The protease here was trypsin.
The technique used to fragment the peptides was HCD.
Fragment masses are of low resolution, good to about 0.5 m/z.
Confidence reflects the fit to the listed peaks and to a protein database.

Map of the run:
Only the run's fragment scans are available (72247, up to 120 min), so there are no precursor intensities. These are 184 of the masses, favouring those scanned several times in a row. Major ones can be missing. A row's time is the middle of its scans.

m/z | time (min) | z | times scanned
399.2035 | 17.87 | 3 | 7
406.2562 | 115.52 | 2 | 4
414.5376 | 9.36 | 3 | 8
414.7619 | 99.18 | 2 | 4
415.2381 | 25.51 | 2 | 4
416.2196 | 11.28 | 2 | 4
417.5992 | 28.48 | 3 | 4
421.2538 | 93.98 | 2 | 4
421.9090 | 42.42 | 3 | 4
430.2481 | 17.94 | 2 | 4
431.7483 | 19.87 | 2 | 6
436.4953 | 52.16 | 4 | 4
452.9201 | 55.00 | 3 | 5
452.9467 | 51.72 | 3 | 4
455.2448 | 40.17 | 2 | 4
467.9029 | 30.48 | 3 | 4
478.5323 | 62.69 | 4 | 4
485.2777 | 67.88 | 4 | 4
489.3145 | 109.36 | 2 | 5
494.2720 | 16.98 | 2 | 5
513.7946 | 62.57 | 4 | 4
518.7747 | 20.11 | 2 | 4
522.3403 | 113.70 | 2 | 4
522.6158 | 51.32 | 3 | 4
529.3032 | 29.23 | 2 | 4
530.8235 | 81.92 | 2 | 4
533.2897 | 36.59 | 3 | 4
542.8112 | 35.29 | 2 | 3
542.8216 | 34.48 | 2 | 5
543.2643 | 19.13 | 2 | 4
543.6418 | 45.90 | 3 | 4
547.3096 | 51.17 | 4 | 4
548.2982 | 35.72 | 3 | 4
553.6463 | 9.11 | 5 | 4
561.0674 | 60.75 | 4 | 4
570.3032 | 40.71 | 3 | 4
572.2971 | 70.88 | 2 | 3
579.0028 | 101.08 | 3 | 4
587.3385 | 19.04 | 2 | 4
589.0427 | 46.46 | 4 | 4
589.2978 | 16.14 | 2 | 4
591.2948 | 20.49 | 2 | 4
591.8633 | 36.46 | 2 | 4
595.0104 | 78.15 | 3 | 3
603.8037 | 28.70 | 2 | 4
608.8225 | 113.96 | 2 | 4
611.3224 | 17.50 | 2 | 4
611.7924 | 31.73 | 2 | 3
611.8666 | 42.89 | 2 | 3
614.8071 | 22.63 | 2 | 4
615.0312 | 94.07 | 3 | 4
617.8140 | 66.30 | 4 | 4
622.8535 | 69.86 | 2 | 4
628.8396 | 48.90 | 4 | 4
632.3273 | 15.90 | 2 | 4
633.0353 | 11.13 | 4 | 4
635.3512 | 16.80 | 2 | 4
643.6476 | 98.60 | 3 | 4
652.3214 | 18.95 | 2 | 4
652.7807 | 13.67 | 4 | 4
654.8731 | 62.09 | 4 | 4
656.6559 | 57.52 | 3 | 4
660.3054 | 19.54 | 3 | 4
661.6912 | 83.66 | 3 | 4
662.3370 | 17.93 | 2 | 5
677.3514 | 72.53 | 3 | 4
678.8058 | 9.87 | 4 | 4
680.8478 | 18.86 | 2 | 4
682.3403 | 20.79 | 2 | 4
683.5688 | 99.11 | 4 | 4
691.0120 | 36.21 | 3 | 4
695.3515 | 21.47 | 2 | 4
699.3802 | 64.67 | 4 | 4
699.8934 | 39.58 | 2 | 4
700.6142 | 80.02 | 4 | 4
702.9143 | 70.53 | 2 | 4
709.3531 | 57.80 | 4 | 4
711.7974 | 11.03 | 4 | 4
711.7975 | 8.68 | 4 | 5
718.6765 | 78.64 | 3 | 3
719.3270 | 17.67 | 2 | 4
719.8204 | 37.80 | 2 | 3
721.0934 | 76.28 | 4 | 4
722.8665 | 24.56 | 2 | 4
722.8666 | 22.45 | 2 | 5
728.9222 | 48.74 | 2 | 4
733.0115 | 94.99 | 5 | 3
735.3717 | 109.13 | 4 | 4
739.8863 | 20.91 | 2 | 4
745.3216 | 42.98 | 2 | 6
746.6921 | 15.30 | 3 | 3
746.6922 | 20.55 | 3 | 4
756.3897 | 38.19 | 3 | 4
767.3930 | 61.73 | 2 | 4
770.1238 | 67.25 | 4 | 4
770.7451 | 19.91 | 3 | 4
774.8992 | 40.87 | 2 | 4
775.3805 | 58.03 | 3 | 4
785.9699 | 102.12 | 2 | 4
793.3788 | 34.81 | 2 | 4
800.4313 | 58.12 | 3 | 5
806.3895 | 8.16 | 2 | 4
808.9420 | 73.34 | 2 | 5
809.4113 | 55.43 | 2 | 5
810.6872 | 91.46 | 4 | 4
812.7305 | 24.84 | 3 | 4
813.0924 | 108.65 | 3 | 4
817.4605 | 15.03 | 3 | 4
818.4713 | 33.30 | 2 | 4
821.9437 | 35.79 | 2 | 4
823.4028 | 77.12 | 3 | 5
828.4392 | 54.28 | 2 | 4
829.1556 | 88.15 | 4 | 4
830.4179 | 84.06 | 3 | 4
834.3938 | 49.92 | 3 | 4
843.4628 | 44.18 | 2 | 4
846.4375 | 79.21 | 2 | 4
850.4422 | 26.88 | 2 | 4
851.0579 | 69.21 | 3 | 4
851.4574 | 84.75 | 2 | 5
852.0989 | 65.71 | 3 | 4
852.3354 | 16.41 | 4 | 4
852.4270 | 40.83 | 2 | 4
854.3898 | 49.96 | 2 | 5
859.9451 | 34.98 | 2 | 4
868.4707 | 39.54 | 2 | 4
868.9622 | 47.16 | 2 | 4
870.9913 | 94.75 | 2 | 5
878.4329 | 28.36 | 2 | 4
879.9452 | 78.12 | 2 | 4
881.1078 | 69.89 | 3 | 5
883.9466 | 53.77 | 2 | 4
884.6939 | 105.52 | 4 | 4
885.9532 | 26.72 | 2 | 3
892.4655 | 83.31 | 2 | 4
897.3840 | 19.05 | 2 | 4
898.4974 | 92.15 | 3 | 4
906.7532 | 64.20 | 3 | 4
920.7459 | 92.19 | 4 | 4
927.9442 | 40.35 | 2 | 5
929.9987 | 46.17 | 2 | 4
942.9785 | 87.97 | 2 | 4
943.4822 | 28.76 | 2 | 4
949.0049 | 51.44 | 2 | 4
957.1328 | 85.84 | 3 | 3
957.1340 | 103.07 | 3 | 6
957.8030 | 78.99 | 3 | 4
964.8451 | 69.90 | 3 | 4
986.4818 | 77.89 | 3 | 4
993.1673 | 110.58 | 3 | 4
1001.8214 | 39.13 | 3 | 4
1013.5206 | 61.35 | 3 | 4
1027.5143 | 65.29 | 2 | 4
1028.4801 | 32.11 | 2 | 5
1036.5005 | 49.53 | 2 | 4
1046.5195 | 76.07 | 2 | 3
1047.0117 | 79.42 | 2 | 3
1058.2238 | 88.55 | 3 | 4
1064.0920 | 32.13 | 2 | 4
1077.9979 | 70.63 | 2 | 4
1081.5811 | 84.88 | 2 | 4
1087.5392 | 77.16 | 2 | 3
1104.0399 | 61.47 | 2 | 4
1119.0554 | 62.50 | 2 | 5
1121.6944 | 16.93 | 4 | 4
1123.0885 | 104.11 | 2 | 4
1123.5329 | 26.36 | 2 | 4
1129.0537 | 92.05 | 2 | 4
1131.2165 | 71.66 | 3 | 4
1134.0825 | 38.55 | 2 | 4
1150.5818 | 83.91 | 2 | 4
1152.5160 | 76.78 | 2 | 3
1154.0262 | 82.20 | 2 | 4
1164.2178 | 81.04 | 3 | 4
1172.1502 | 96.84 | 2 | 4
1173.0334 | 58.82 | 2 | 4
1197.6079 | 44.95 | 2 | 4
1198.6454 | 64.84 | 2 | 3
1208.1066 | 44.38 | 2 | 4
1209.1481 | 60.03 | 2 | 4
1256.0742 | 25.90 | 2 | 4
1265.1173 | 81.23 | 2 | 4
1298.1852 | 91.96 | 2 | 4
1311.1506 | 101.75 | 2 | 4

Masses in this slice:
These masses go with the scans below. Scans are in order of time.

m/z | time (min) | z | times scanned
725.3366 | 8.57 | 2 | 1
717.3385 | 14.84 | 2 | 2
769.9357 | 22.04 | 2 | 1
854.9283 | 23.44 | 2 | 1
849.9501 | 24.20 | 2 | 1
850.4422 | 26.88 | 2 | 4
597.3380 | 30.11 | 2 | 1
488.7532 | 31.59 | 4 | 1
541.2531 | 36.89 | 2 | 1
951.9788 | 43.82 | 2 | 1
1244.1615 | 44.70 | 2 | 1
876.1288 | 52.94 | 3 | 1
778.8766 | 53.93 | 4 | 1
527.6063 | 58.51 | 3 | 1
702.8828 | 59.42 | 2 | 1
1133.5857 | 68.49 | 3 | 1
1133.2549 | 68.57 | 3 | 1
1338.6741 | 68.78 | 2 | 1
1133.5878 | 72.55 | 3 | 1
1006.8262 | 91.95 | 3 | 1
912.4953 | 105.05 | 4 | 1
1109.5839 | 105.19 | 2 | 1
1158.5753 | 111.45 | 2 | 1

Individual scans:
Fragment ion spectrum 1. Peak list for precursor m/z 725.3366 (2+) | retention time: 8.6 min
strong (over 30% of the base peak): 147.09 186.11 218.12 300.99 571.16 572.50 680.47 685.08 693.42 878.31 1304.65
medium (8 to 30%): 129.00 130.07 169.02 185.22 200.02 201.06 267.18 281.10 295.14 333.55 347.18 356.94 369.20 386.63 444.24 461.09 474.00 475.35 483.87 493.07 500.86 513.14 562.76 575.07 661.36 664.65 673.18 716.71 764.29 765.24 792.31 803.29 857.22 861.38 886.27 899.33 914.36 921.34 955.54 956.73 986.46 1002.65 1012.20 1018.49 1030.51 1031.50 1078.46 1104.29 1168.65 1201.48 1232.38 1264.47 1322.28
Proposed sequence: GQDLDEARAM[Oxidation]EAK 99%
Identified fragments: 300.99 = b3+ | 218.12 = y2+ | 147.09 = y1+ | 186.11 = b2+ | 129.00 = y1-H2O+ | 1264.47 = y11+ | 201.06 = y2-NH3+ | 792.31 = y7+ | 1018.49 = y9-H2O+ | 169.02 = b2-NH3+ | 921.34 = y8+ | 347.18 = y3+ | 1232.38 = b11+ | 461.09 = y8++ | 200.02 = y2-H2O+

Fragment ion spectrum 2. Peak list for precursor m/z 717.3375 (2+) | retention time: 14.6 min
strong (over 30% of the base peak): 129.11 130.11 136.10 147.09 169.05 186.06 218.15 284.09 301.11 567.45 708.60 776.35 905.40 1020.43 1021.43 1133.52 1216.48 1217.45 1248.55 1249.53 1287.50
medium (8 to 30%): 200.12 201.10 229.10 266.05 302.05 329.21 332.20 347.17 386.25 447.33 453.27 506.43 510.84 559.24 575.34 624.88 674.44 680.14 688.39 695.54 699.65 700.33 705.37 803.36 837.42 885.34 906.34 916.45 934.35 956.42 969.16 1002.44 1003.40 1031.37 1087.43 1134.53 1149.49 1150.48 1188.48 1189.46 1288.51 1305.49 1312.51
Relative to scan 1, this peptide measures about 16.00 Da lighter. The peaks in common include that scan's b2+, b3+, y1+, y2+ and y3+. Shifted by that mass, divided by the ion's charge: that scan's b11+ to 1216.48, y7+ to 776.35, y8+ to 905.40, y8++ to 453.27, y11+ to 1248.55.
Proposed sequence: GQDLDEARAMEAK 99%
Identified fragments: 218.15 = y2+ | 1216.48 = b11+ | 1020.43 = y9+ | 129.11 = y1-H2O+ | 1248.55 = y11+ | 301.11 = b3+ | 147.09 = y1+ | 186.06 = b2+ | 1217.45 = b11+ 13C | 905.40 = y8+ | 567.45 = y10++ | 1249.53 = y11+ 13C | 169.05 = b2-NH3+ | 1287.50 = b12+ | 708.60 = precursor-H2O++ | 284.09 = b3-NH3+ | 1133.52 = y10+ | 776.35 = y7+ | 1021.43 = y9+ 13C | 624.88 = y11++ | 1087.43 = b10+ | 1288.51 = b12+ 13C | 1188.48 = a11+ | 201.10 = y2-NH3+ | 329.21 = y3-H2O+ | 200.12 = y2-H2O+ | 1134.53 = y10+ 13C | 906.34 = y8+ 13C | 347.17 = y3+ | 705.37 = y6+ | 1003.40 = y9-NH3+ | 1002.44 = y9-H2O+ | 386.25 = a4+ | 885.34 = b8+ | 510.84 = y9++ | 956.42 = b9+ | 453.27 = y8++

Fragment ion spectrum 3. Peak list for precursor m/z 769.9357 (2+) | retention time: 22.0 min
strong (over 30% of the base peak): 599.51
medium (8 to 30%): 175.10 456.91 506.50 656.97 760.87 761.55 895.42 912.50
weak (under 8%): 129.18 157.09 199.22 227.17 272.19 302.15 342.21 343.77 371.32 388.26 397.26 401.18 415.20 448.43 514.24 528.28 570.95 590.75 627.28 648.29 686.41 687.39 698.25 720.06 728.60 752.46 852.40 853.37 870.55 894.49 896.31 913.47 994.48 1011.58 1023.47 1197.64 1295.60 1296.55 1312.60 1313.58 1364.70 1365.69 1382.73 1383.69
Proposed sequence: IIN[Deamidated]GEVPEGLKGRR 99%
Identified fragments: 599.51 = y11++ | 656.97 = y12++ | 506.50 = y9++ | 456.91 = y8++ | 760.87 = precursor-H2O++ | 175.10 = y1+ | 912.50 = y8+ | 895.42 = y8-NH3+ | 199.22 = a2+ | 686.41 = y6+ | 1364.70 = b13+ | 627.28 = b6+ | 913.47 = y8+ 13C | 1365.69 = b13+ 13C | 896.31 = y8-NH3+ 13C | 1295.60 = y12-NH3+ | 1312.60 = y12+ | 528.28 = b5+ | 227.17 = b2+ | 687.39 = y6+ 13C | 853.37 = b8+ | 1313.58 = y12+ 13C | 388.26 = y3+ | 342.21 = b3+ | 157.09 = y1-H2O+ | 1296.55 = y12-NH3+ 13C | 1023.47 = b10+ | 894.49 = y8-H2O+

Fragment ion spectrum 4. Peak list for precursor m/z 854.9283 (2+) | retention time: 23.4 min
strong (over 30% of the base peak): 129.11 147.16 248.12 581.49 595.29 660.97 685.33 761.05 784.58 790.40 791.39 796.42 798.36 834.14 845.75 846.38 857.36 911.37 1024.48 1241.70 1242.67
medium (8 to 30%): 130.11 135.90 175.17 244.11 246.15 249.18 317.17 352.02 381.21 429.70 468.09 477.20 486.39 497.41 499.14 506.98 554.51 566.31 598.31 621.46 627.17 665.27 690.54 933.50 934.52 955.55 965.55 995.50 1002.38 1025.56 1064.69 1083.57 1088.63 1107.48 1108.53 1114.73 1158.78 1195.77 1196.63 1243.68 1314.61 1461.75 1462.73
Proposed sequence: TSPGRADLPGSSSTFTK 99%
Identified fragments: 685.33 = b7+ | 798.36 = b8+ | 911.37 = y9+ | 845.75 = precursor-H2O++ | 248.12 = y2+ | 147.16 = y1+ | 761.05 = y15++ | 1024.48 = y10+ | 129.11 = y1-H2O+ | 566.31 = y5-NH3+ | 934.52 = b10-H2O+ | 499.14 = b5+ | 1461.75 = b15+ | 1462.73 = b15+ 13C | 1025.56 = y10+ 13C | 1314.61 = b14+

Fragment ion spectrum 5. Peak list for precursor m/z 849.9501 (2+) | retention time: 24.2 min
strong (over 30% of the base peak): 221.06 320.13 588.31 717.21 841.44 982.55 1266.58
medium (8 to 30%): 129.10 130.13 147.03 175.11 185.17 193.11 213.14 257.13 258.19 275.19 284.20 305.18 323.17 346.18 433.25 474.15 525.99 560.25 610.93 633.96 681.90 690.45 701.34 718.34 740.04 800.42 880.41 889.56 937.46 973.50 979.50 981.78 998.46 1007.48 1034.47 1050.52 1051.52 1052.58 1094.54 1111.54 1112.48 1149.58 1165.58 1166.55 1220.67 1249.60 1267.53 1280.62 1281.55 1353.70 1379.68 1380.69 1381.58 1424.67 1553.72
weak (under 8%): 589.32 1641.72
Proposed sequence: GYVLTNNHVINQAQK 99%
Identified fragments: 320.13 = b3+ | 221.06 = b2+ | 1266.58 = y11+ | 588.31 = y5+ | 275.19 = y2+ | 701.34 = y6+ | 690.45 = y12++ | 1051.52 = y9+ | 998.46 = b9+ | 346.18 = y3+ | 193.11 = a2+ | 1267.53 = y11+ 13C | 1165.58 = y10+ | 1111.54 = b10+ | 937.46 = y8+ | 633.96 = y11++ | 258.19 = y2-NH3+ | 1379.68 = y12+ | 800.42 = y7+ | 1094.54 = b10-NH3+ | 147.03 = y1+ | 129.10 = y1-H2O+ | 740.04 = y13++ | 1424.67 = b13+ | 257.13 = y2-H2O+ | 1249.60 = y11-NH3+ | 1052.58 = y9+ 13C | 1380.69 = y12+ 13C | 1034.47 = y9-NH3+ | 474.15 = y4+ | 433.25 = b4+ | 1353.70 = b12+ | 1166.55 = y10+ 13C | 1112.48 = b10+ 13C | 1641.72 = y14+ | 589.32 = y5+ 13C

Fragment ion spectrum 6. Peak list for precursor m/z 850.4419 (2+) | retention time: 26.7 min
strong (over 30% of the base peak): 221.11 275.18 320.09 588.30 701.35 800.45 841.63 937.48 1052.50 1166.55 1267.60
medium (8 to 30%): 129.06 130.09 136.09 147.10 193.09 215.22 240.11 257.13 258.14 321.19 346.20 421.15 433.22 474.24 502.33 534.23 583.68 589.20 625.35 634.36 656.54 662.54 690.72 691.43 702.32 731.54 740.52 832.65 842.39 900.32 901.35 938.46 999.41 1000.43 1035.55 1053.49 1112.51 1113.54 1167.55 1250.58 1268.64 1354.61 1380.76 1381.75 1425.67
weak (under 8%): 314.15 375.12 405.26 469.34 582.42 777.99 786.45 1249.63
Against scan 5, this peptide measures about 0.98 Da heavier. Shared peaks include that scan's y3+, y4+, y5+, y6+, y7+, y8+, y11++ and y13++.
Proposed sequence: GYVLTNN[Deamidated]HVINQAQK 95%
Identified fragments: 320.09 = b3+ | 221.11 = b2+ | 1267.60 = y11+ | 937.48 = y8+ | 1052.50 = y9+ | 841.63 = precursor-H2O++ | 1166.55 = y10+ | 588.30 = y5+ | 800.45 = y7+ | 701.35 = y6+ | 275.18 = y2+ | 1268.64 = y11+ 13C | 1380.76 = y12+ | 634.36 = y11++ | 258.14 = y2-NH3+ | 129.06 = y1-H2O+ | 193.09 = a2+ | 346.20 = y3+ | 1167.55 = y10+ 13C | 740.52 = y13++ | 147.10 = y1+ | 1053.49 = y9+ 13C | 257.13 = y2-H2O+ | 625.35 = y11-H2O++ | 938.46 = y8+ 13C | 1250.58 = y11-NH3+ | 474.24 = y4+ | 433.22 = b4+ | 589.20 = y5+ 13C | 900.32 = b8+ | 702.32 = y6+ 13C | 1381.75 = y12+ 13C | 999.41 = b9+ | 731.54 = y13-H2O++ | 1035.55 = y9-NH3+ | 1112.51 = b10+ | 534.23 = b5+ | 1113.54 = b10+ 13C | 136.09 = imm(Y) | 1000.43 = b9+ 13C | 1354.61 = b12+ | 901.35 = b8+ 13C | 1425.67 = b13+ | 469.34 = y8++ | 1249.63 = y11-H2O+ | 405.26 = a4+

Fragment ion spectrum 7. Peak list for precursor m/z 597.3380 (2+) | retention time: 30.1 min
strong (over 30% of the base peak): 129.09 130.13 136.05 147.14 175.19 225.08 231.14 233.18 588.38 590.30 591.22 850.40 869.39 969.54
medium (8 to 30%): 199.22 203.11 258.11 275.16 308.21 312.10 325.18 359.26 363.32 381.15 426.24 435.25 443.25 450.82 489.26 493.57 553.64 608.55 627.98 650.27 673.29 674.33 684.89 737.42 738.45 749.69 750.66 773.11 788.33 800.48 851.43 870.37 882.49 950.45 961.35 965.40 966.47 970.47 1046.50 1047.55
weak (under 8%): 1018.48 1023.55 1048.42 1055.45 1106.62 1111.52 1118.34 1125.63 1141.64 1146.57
Proposed sequence: SHSFFSLLKK 98%
Identified fragments: 129.09 = y1-H2O+ | 225.08 = b2+ | 969.54 = y8+ | 147.14 = y1+ | 258.11 = y2-NH3+ | 970.47 = y8+ 13C | 275.16 = y2+ | 312.10 = b3+ | 788.33 = b7-H2O+ | 882.49 = y7+ | 1106.62 = y9+

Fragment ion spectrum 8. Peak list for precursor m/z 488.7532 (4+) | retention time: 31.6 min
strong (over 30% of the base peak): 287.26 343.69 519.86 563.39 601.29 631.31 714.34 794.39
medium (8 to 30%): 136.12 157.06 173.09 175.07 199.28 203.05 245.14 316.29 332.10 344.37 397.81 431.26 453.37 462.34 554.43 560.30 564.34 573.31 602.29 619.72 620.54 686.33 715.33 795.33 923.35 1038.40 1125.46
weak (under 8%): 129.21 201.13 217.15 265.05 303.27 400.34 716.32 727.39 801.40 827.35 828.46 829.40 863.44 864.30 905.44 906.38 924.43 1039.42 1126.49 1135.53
Proposed sequence: AMRELLLSDEYAEQKR 99%
Identified fragments: 563.39 = y9++ | 714.34 = b6+ | 601.29 = b5+ | 631.31 = y5+ | 794.39 = y6+ | 519.86 = y8++ | 619.72 = y10++ | 715.33 = b6+ 13C | 175.07 = y1+ | 462.34 = y7++ | 560.30 = y4+ | 602.29 = b5+ 13C | 397.81 = y6++ | 203.05 = b2+ | 686.33 = a6+ | 573.31 = a5+ | 136.12 = imm(Y) | 431.26 = y3+ | 795.33 = y6+ 13C | 923.35 = y7+ | 1125.46 = y9+ | 1038.40 = y8+ | 157.06 = y1-H2O+ | 554.43 = y9-H2O++ | 316.29 = y5++ | 827.35 = b7+ | 303.27 = y2+ | 924.43 = y7+ 13C | 1126.49 = y9+ 13C | 1039.42 = y8+ 13C | 828.46 = b7+ 13C | 905.44 = y7-H2O+

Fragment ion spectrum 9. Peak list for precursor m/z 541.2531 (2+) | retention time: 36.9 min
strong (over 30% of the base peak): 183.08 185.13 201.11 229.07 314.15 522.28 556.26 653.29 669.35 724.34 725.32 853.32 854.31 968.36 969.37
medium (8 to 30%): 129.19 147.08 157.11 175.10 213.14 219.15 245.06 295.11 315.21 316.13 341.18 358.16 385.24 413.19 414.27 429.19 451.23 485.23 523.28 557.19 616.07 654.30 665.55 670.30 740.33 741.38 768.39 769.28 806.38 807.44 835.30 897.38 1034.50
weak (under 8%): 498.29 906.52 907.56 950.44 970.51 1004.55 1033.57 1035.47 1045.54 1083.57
Proposed sequence: LDEAMARFE 99%
Identified fragments: 853.32 = y7+ | 653.29 = y5+ | 229.07 = b2+ | 968.36 = y8+ | 724.34 = y6+ | 522.28 = y4+ | 201.11 = a2+ | 854.31 = y7+ 13C | 969.37 = y8+ 13C | 725.32 = y6+ 13C | 654.30 = y5+ 13C | 358.16 = b3+ | 523.28 = y4+ 13C | 451.23 = y3+ | 295.11 = y2+ | 429.19 = b4+ | 950.44 = y8-H2O+ | 906.52 = a8+

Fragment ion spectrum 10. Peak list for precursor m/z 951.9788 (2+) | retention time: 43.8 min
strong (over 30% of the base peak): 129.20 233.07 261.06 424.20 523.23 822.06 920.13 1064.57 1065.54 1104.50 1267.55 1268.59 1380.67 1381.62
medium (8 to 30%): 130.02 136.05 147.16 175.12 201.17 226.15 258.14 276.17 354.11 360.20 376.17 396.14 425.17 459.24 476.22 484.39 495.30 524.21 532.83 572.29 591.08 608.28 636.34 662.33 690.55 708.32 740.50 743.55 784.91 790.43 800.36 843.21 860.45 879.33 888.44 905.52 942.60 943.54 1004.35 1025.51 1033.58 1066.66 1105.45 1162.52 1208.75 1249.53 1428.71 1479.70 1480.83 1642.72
Proposed sequence: M[Oxidation]LYVIYAQDKADSLEK 99%
Identified fragments: 424.20 = b3+ | 1267.55 = y11+ | 261.06 = b2+ | 1380.67 = y12+ | 1104.50 = y10+ | 523.23 = b4+ | 1268.59 = y11+ 13C | 129.20 = y1-H2O+ | 233.07 = a2+ | 822.06 = y14++ | 1381.62 = y12+ 13C | 636.34 = b5+ | 888.44 = y8-NH3+ | 1033.58 = y9+ | 495.30 = a4+ | 1479.70 = y13+ | 476.22 = y4+ | 1105.45 = y10+ 13C | 905.52 = y8+ | 136.05 = imm(Y) | 459.24 = y4-NH3+ | 790.43 = y7+ | 147.16 = y1+ | 1480.83 = y13+ 13C | 425.17 = b3+ 13C | 608.28 = a5+ | 524.21 = b4+ 13C | 276.17 = y2+ | 740.50 = y13++ | 1642.72 = y14+ | 258.14 = y2-H2O+ | 1249.53 = y11-H2O+ | 396.14 = a3+ | 662.33 = y6+

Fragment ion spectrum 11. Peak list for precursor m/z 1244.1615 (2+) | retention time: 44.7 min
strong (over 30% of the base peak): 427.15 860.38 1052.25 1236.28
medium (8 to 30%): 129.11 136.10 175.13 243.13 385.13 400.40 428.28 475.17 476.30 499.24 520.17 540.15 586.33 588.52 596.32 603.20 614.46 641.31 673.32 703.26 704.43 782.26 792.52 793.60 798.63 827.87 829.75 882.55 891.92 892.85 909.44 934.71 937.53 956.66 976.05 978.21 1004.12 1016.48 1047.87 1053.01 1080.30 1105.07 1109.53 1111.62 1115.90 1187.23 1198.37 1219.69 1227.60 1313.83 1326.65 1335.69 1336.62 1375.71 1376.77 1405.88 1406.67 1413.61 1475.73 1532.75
Proposed sequence: KTVVADGVGQGYKEVQEISPNLR 99%
Identified fragments: 1080.30 = y20++ | 175.13 = y1+ | 937.53 = b10-H2O+ or y17++ | 614.46 = b6+ | 956.66 = y8+ | 1475.73 = y12+ | 499.24 = y4+ or b5+ | 586.33 = y5+ | 596.32 = b6-H2O+ | 400.40 = a4+ | 588.52 = b12++ | 136.10 = imm(Y) | 1532.75 = y13+

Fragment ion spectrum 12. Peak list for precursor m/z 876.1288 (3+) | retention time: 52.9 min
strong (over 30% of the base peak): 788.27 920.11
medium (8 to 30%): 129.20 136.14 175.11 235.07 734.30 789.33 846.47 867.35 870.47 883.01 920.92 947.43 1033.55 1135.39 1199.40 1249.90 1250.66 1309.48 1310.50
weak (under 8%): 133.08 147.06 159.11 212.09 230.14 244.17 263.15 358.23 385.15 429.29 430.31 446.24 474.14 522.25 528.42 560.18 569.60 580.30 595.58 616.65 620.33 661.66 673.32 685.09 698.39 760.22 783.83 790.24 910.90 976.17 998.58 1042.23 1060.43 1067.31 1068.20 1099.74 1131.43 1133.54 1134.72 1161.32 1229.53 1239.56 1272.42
Proposed sequence: KTQWEDPRLQNVAITGPAVPYSR 99%
Identified fragments: 920.11 = y17++ | 788.27 = b6+ | 789.33 = y7+ | 947.43 = y9+ | 1249.90 = y22++ | 136.14 = imm(Y) | 175.11 = y1+ | 1135.39 = y20++ | 867.35 = b7-H2O+ | 846.47 = y8+ | 1199.40 = y21++ | 783.83 = b13++ | 1131.43 = y11+ | 790.24 = y7+ 13C | 159.11 = imm(W) | 244.17 = y2-H2O+ | 1042.23 = y19++ | 230.14 = b2+ | 522.25 = y4+ | 1060.43 = y10+ | 673.32 = b5+ | 212.09 = b2-H2O+ | 358.23 = b3+

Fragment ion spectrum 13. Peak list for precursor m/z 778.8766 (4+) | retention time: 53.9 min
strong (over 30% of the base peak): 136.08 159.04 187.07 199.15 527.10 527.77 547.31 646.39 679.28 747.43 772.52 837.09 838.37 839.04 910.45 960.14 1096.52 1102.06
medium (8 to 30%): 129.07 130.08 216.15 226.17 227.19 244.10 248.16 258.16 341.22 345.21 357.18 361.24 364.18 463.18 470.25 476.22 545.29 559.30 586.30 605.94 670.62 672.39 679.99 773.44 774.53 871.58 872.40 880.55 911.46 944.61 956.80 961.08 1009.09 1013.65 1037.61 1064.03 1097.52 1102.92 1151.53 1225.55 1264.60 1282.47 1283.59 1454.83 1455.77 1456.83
Proposed sequence: TRAAGEKPENGVFWESAGEGEYTVADITK 99%
Identified fragments: 747.43 = y7+ | 910.45 = y8+ | 1096.52 = y10+ | 837.09 = b15++ | 679.28 = b13++ | 527.77 = b10++ | 547.31 = y5+ | 159.04 = imm(W) | 136.08 = imm(Y) | 772.52 = b14++ | 646.39 = y6+ | 1102.06 = b21++ | 871.58 = b16-H2O++ | 1097.52 = y10+ 13C | 1282.47 = y12+ | 605.94 = b12++ | 1009.09 = b19++ | 880.55 = b16++ | 911.46 = y8+ 13C | 944.61 = b18++ | 129.07 = y1-H2O+ | 586.30 = b6+ | 476.22 = y4+ | 361.24 = y3+ | 1037.61 = b20++ | 248.16 = y2+ | 1225.55 = y11+ | 258.16 = b2+ | 1264.60 = y12-H2O+ or y23++ | 1151.53 = y21++

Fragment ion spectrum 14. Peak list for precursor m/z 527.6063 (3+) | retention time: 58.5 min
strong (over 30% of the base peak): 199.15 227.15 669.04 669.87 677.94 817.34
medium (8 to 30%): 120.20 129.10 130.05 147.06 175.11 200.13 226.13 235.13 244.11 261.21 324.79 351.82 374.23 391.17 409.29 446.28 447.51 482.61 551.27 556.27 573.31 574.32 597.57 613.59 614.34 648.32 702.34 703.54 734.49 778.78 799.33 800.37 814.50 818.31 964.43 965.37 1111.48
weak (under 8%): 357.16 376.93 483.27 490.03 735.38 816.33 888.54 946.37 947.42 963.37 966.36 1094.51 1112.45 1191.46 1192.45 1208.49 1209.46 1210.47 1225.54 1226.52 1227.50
Proposed sequence: VAYGPETQTEFIPK at M+1 90%
Identified fragments: 669.04 = b12++ | 227.15 = y2-NH3+ | 120.20 = imm(F) | 129.10 = y1-H2O+ | 734.49 = y6+ | 147.06 = y1+ | 244.11 = y2+ | 391.17 = b4+ | 482.61 = y8++ | 226.13 = y2-H2O+ | 735.38 = y6+ 13C | 357.16 = y3+ | 963.37 = y8+ | 946.37 = y8-NH3+

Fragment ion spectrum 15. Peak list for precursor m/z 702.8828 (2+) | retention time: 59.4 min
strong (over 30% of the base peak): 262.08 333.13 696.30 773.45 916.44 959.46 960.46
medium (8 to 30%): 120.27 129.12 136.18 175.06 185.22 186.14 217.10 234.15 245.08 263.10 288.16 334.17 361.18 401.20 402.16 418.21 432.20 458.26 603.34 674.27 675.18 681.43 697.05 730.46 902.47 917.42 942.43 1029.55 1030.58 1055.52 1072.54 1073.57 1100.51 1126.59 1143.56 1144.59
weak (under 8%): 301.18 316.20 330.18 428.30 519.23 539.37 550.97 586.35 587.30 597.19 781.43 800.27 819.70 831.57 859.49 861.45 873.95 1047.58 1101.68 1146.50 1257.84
Proposed sequence: unassigned

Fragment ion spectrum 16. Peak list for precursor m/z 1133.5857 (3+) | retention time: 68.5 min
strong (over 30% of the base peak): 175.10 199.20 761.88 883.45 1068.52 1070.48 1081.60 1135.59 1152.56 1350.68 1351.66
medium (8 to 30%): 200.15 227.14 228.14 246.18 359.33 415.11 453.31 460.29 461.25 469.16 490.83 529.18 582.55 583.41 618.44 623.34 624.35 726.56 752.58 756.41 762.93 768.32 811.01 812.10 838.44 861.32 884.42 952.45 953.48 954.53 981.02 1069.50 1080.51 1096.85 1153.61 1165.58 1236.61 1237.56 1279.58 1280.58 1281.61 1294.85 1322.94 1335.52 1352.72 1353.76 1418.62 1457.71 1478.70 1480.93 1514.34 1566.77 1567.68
Proposed sequence: RVVNPSDDPIAASQAVVLSQAQAQN[Deamidated]SQYTLAR 40% / RVVNPSDDPIAASQAVVLSQAQAQ[Deamidated]NSQYTLAR 20% / RVVN[Deamidated]PSDDPIAASQAVVLSQAQAQNSQYTLAR 10% / RVVNPSDDPIAASQAVVLSQAQAQNSQ[Deamidated]YTLAR 5%
Too few site-determining ions to place the modification firmly.
Identified fragments for the leading candidate: 761.88 = b15++ | 1351.66 = y12+ | 1152.56 = y10+ | 175.10 = y1+ | 1081.60 = y9+ | 883.45 = b8+ | 952.45 = a9+ | 953.48 = y8+ | 811.01 = b16++ | 1280.58 = y11+ | 1352.72 = y12+ 13C | 469.16 = b4+ | 460.29 = y4+ | 884.42 = b8+ 13C | 1281.61 = y11+ 13C | 618.44 = b12++ | 246.18 = y2+ | 838.44 = y7+ | 359.33 = y3+ | 490.83 = b9++ | 623.34 = y5+ | 1566.77 = y14+ | 1567.68 = y14+ 13C | 768.32 = b7+ | 954.53 = y8+ 13C

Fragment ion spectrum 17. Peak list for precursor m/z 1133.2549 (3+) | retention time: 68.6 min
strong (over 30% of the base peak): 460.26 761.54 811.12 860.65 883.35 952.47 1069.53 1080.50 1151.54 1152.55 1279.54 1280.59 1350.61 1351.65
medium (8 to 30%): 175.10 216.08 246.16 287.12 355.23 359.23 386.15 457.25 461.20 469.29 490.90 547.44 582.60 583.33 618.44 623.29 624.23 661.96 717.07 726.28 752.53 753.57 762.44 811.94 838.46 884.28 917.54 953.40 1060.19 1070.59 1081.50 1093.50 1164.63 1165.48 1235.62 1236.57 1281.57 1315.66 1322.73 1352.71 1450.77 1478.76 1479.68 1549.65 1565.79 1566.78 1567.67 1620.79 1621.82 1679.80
Proposed sequence: RVVNPSDDPIAASQAVVLSQAQAQNSQYTLAR 99%
Identified fragments: 761.54 = b15++ | 1151.54 = y10+ | 1279.54 = y11+ | 1350.61 = y12+ | 1080.50 = y9+ | 811.12 = b16++ | 1351.65 = y12+ 13C | 952.47 = y8+ | 460.26 = y4+ | 883.35 = b8+ | 860.65 = b17++ | 623.29 = y5+ | 1081.50 = y9+ 13C | 246.16 = y2+ | 1093.50 = b10+ | 1566.78 = y14+ 13C | 618.44 = b12++ | 1565.79 = y14+ | 359.23 = y3+ | 469.29 = b4+ | 953.40 = y8+ 13C | 175.10 = y1+ | 726.28 = b14++ | 838.46 = y7+ | 1478.76 = y13+ | 1060.19 = b21++ | 1479.68 = y13+ 13C | 355.23 = b3+ | 1235.62 = b12+ | 1164.63 = b11+ | 884.28 = b8+ 13C | 490.90 = b9++ | 661.96 = b13++ | 1621.82 = b16+ 13C | 461.20 = y4+ 13C | 1620.79 = b16+ | 547.44 = b10++ | 1322.73 = b13+ | 624.23 = y5+ 13C | 1450.77 = b14+

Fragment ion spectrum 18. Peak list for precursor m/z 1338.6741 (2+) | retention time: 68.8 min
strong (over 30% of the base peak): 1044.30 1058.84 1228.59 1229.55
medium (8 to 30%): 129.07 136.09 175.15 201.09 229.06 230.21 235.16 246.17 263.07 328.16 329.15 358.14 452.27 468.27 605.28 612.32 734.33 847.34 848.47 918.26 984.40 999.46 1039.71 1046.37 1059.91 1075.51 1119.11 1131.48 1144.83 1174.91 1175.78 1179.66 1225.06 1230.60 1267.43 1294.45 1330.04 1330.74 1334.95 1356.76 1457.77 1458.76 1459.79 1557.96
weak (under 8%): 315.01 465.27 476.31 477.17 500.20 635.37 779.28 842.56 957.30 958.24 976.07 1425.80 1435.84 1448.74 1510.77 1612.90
Proposed sequence: VEVLSAGADDYVTKPFHIEEVMAR 99%
Identified fragments: 1228.59 = y10+ | 1229.55 = y10+ 13C | 1457.77 = y12+ | 229.06 = b2+ | 1225.06 = y22++ | 328.16 = b3+ | 1458.76 = y12+ 13C | 734.33 = y6+ | 1356.76 = y11+ | 1039.71 = y18++ | 1131.48 = y9+ | 984.40 = y8+ | 918.26 = y15++ | 1075.51 = y19++ | 246.17 = y2+ | 175.15 = y1+ | 201.09 = a2+ | 605.28 = y5+ | 136.09 = imm(Y) | 847.34 = y7+ | 957.30 = b10+ | 500.20 = a5+ | 476.31 = y4+ | 842.56 = b9+ | 1448.74 = b14+

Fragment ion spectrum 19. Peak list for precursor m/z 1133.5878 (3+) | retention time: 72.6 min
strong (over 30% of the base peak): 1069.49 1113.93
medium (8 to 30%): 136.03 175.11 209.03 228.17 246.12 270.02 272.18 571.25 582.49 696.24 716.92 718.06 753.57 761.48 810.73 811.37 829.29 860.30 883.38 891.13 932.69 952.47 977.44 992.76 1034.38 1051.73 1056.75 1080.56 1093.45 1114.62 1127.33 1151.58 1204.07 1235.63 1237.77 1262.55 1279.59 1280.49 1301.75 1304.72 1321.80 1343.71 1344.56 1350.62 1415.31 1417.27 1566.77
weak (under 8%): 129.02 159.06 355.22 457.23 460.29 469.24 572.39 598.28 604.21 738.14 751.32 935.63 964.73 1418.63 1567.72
Proposed sequence: RVVNPSDDPIAASQAVVLSQAQAQNSQYTLAR at M+1 85%
Identified fragments: 761.48 = b15++ | 1151.58 = y10+ | 1127.33 = precursor-H2O+++ | 811.37 = b16++ | 952.47 = y8+ | 1279.59 = y11+ | 1350.62 = y12+ | 1080.56 = y9+ | 1235.63 = b12+ | 246.12 = y2+ | 1093.45 = b10+ | 175.11 = y1+ | 1304.72 = b13-H2O+ | 860.30 = b17++ | 1280.49 = y11+ 13C | 883.38 = b8+ | 1262.55 = y11-NH3+ | 136.03 = imm(Y) | 228.17 = a2+ or y2-H2O+ | 460.29 = y4+ | 129.02 = a1+ | 469.24 = b4+ | 355.22 = b3+

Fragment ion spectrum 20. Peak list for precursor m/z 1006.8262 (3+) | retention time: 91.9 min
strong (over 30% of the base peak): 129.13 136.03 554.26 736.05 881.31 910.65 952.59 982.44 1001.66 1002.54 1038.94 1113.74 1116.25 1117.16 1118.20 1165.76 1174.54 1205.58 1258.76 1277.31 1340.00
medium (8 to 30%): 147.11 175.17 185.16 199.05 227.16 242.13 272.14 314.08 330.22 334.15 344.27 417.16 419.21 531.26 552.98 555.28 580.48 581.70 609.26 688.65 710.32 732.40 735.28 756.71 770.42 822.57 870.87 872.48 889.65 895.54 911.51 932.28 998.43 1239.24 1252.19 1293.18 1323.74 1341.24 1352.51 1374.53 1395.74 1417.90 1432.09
Proposed sequence: LASTEWVDIVNEENEVIAQASREQMR at M+1 80%
Identified fragments: 1116.25 = y19++ | 1165.76 = y20++ | 1258.76 = y21++ | 952.59 = y16++ | 554.26 = y14+++ | 895.54 = y15++ | 185.16 = b2+ | 175.17 = y1+ | 417.16 = y3-NH3+ | 272.14 = b3+

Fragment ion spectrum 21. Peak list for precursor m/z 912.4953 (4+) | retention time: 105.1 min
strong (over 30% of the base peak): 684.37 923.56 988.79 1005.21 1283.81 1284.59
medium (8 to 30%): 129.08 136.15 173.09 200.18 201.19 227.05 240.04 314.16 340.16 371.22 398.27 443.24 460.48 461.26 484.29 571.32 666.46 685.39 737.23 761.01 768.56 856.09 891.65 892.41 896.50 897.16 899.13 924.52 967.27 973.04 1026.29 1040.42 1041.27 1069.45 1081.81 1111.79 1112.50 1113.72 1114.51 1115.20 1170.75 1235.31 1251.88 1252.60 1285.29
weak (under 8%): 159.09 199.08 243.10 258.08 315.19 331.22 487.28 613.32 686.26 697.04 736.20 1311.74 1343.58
Proposed sequence: SLIEKIPTAKPELFAYPLDWSIVDSILM[Oxidation]ERR 98%
Identified fragments: 988.79 = y25+++ | 923.56 = y15++ | 1283.81 = y21++ | 1005.21 = y16++ | 684.37 = b6+ | 201.19 = b2+ | 173.09 = a2+ | 1040.42 = y17++ | 761.01 = y12++ | 1081.81 = b10+ | 1170.75 = y19++ | 443.24 = b4+ or y3-NH3+ | 899.13 = y22+++ | 136.15 = imm(Y) | 685.39 = b6+ 13C | 460.48 = y3+ | 314.16 = b3+ | 666.46 = b6-H2O+ | 571.32 = b5+ | 1235.31 = y20++ | 159.09 = imm(W) | 331.22 = y2+

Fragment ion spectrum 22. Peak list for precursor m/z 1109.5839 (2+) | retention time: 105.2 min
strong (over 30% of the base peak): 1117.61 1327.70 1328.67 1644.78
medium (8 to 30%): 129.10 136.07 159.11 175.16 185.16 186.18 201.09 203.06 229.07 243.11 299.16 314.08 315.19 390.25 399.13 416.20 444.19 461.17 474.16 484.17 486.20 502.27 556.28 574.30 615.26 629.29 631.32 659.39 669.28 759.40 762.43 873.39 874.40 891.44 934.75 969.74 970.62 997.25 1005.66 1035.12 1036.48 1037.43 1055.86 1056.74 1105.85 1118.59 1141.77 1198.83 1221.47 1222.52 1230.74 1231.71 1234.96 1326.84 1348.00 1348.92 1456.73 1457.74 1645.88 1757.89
Proposed sequence: ANQFLGMEPLPTFIANDVIK 99%
Identified fragments: 1327.70 = y12+ | 1117.61 = y10+ | 1328.67 = y12+ 13C | 1644.78 = y15+ | 314.08 = b3+ | 1456.73 = y13+ | 461.17 = b4+ | 444.19 = b4-NH3+ | 873.39 = b8-H2O+ | 659.39 = y6+ | 1645.88 = y15+ 13C | 243.11 = y2-NH3+ | 574.30 = b5+ | 129.10 = y1-H2O+ | 1118.59 = y10+ 13C | 1457.74 = y13+ 13C | 474.16 = y4+ | 631.32 = b6+ | 1757.89 = y16+ | 891.44 = b8+ | 762.43 = b7+ | 1230.74 = y11+ | 556.28 = b5-H2O+

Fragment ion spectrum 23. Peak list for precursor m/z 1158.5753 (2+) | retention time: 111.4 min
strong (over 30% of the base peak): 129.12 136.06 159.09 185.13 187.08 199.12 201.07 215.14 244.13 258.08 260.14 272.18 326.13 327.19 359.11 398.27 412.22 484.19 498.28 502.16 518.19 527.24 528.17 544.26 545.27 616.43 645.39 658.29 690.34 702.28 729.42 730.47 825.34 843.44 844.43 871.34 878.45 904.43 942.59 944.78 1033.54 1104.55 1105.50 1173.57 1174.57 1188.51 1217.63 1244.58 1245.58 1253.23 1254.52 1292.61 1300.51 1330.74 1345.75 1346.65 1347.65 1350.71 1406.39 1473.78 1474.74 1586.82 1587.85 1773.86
Proposed sequence: GQSAAEWLQTAEEADIAWVLK 99%
Identified fragments: 159.09 = imm(W) | 730.47 = b7+ | 545.27 = y4+ | 129.12 = y1-H2O+ | 1346.65 = y12+ 13C | 1345.75 = y12+ | 359.11 = y3+ | 1173.57 = y10+ | 1474.74 = y13+ 13C | 1586.82 = y14+ | 1473.78 = y13+ | 1244.58 = y11+ | 1587.85 = y14+ 13C | 843.44 = b8+ | 616.43 = y5+ | 1245.58 = y11+ 13C | 1174.57 = y10+ 13C | 544.26 = b6+ | 527.24 = b6-NH3+ or y4-H2O+ | 729.42 = y6+ | 260.14 = y2+ | 326.13 = b4-H2O+ | 825.34 = b8-H2O+ | 398.27 = b5-NH3+

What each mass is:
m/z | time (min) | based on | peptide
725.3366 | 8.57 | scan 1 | GQDLDEARAM[Oxidation]EAK
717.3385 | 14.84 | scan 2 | GQDLDEARAMEAK
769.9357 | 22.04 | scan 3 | IIN[Deamidated]GEVPEGLKGRR
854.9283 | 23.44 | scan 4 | TSPGRADLPGSSSTFTK
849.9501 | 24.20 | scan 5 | GYVLTNNHVINQAQK
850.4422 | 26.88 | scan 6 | GYVLTNN[Deamidated]HVINQAQK
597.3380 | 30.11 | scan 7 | SHSFFSLLKK
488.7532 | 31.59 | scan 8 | AMRELLLSDEYAEQKR
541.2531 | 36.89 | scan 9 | LDEAMARFE
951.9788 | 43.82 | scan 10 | M[Oxidation]LYVIYAQDKADSLEK
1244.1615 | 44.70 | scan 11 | KTVVADGVGQGYKEVQEISPNLR
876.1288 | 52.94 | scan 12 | KTQWEDPRLQNVAITGPAVPYSR
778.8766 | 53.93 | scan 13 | TRAAGEKPENGVFWESAGEGEYTVADITK
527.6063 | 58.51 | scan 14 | VAYGPETQTEFIPK at M+1
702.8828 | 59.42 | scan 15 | not assigned
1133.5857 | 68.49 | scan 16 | RVVNPSDDPIAASQAVVLSQAQAQN[Deamidated]SQYTLAR (only a guess)
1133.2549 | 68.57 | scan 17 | RVVNPSDDPIAASQAVVLSQAQAQNSQYTLAR
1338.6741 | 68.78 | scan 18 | VEVLSAGADDYVTKPFHIEEVMAR
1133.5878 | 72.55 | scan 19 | RVVNPSDDPIAASQAVVLSQAQAQNSQYTLAR at M+1
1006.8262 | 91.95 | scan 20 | LASTEWVDIVNEENEVIAQASREQMR at M+1 (uncertain)
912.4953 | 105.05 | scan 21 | SLIEKIPTAKPELFAYPLDWSIVDSILM[Oxidation]ERR
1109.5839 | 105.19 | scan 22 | ANQFLGMEPLPTFIANDVIK
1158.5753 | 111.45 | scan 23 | GQSAAEWLQTAEEADIAWVLK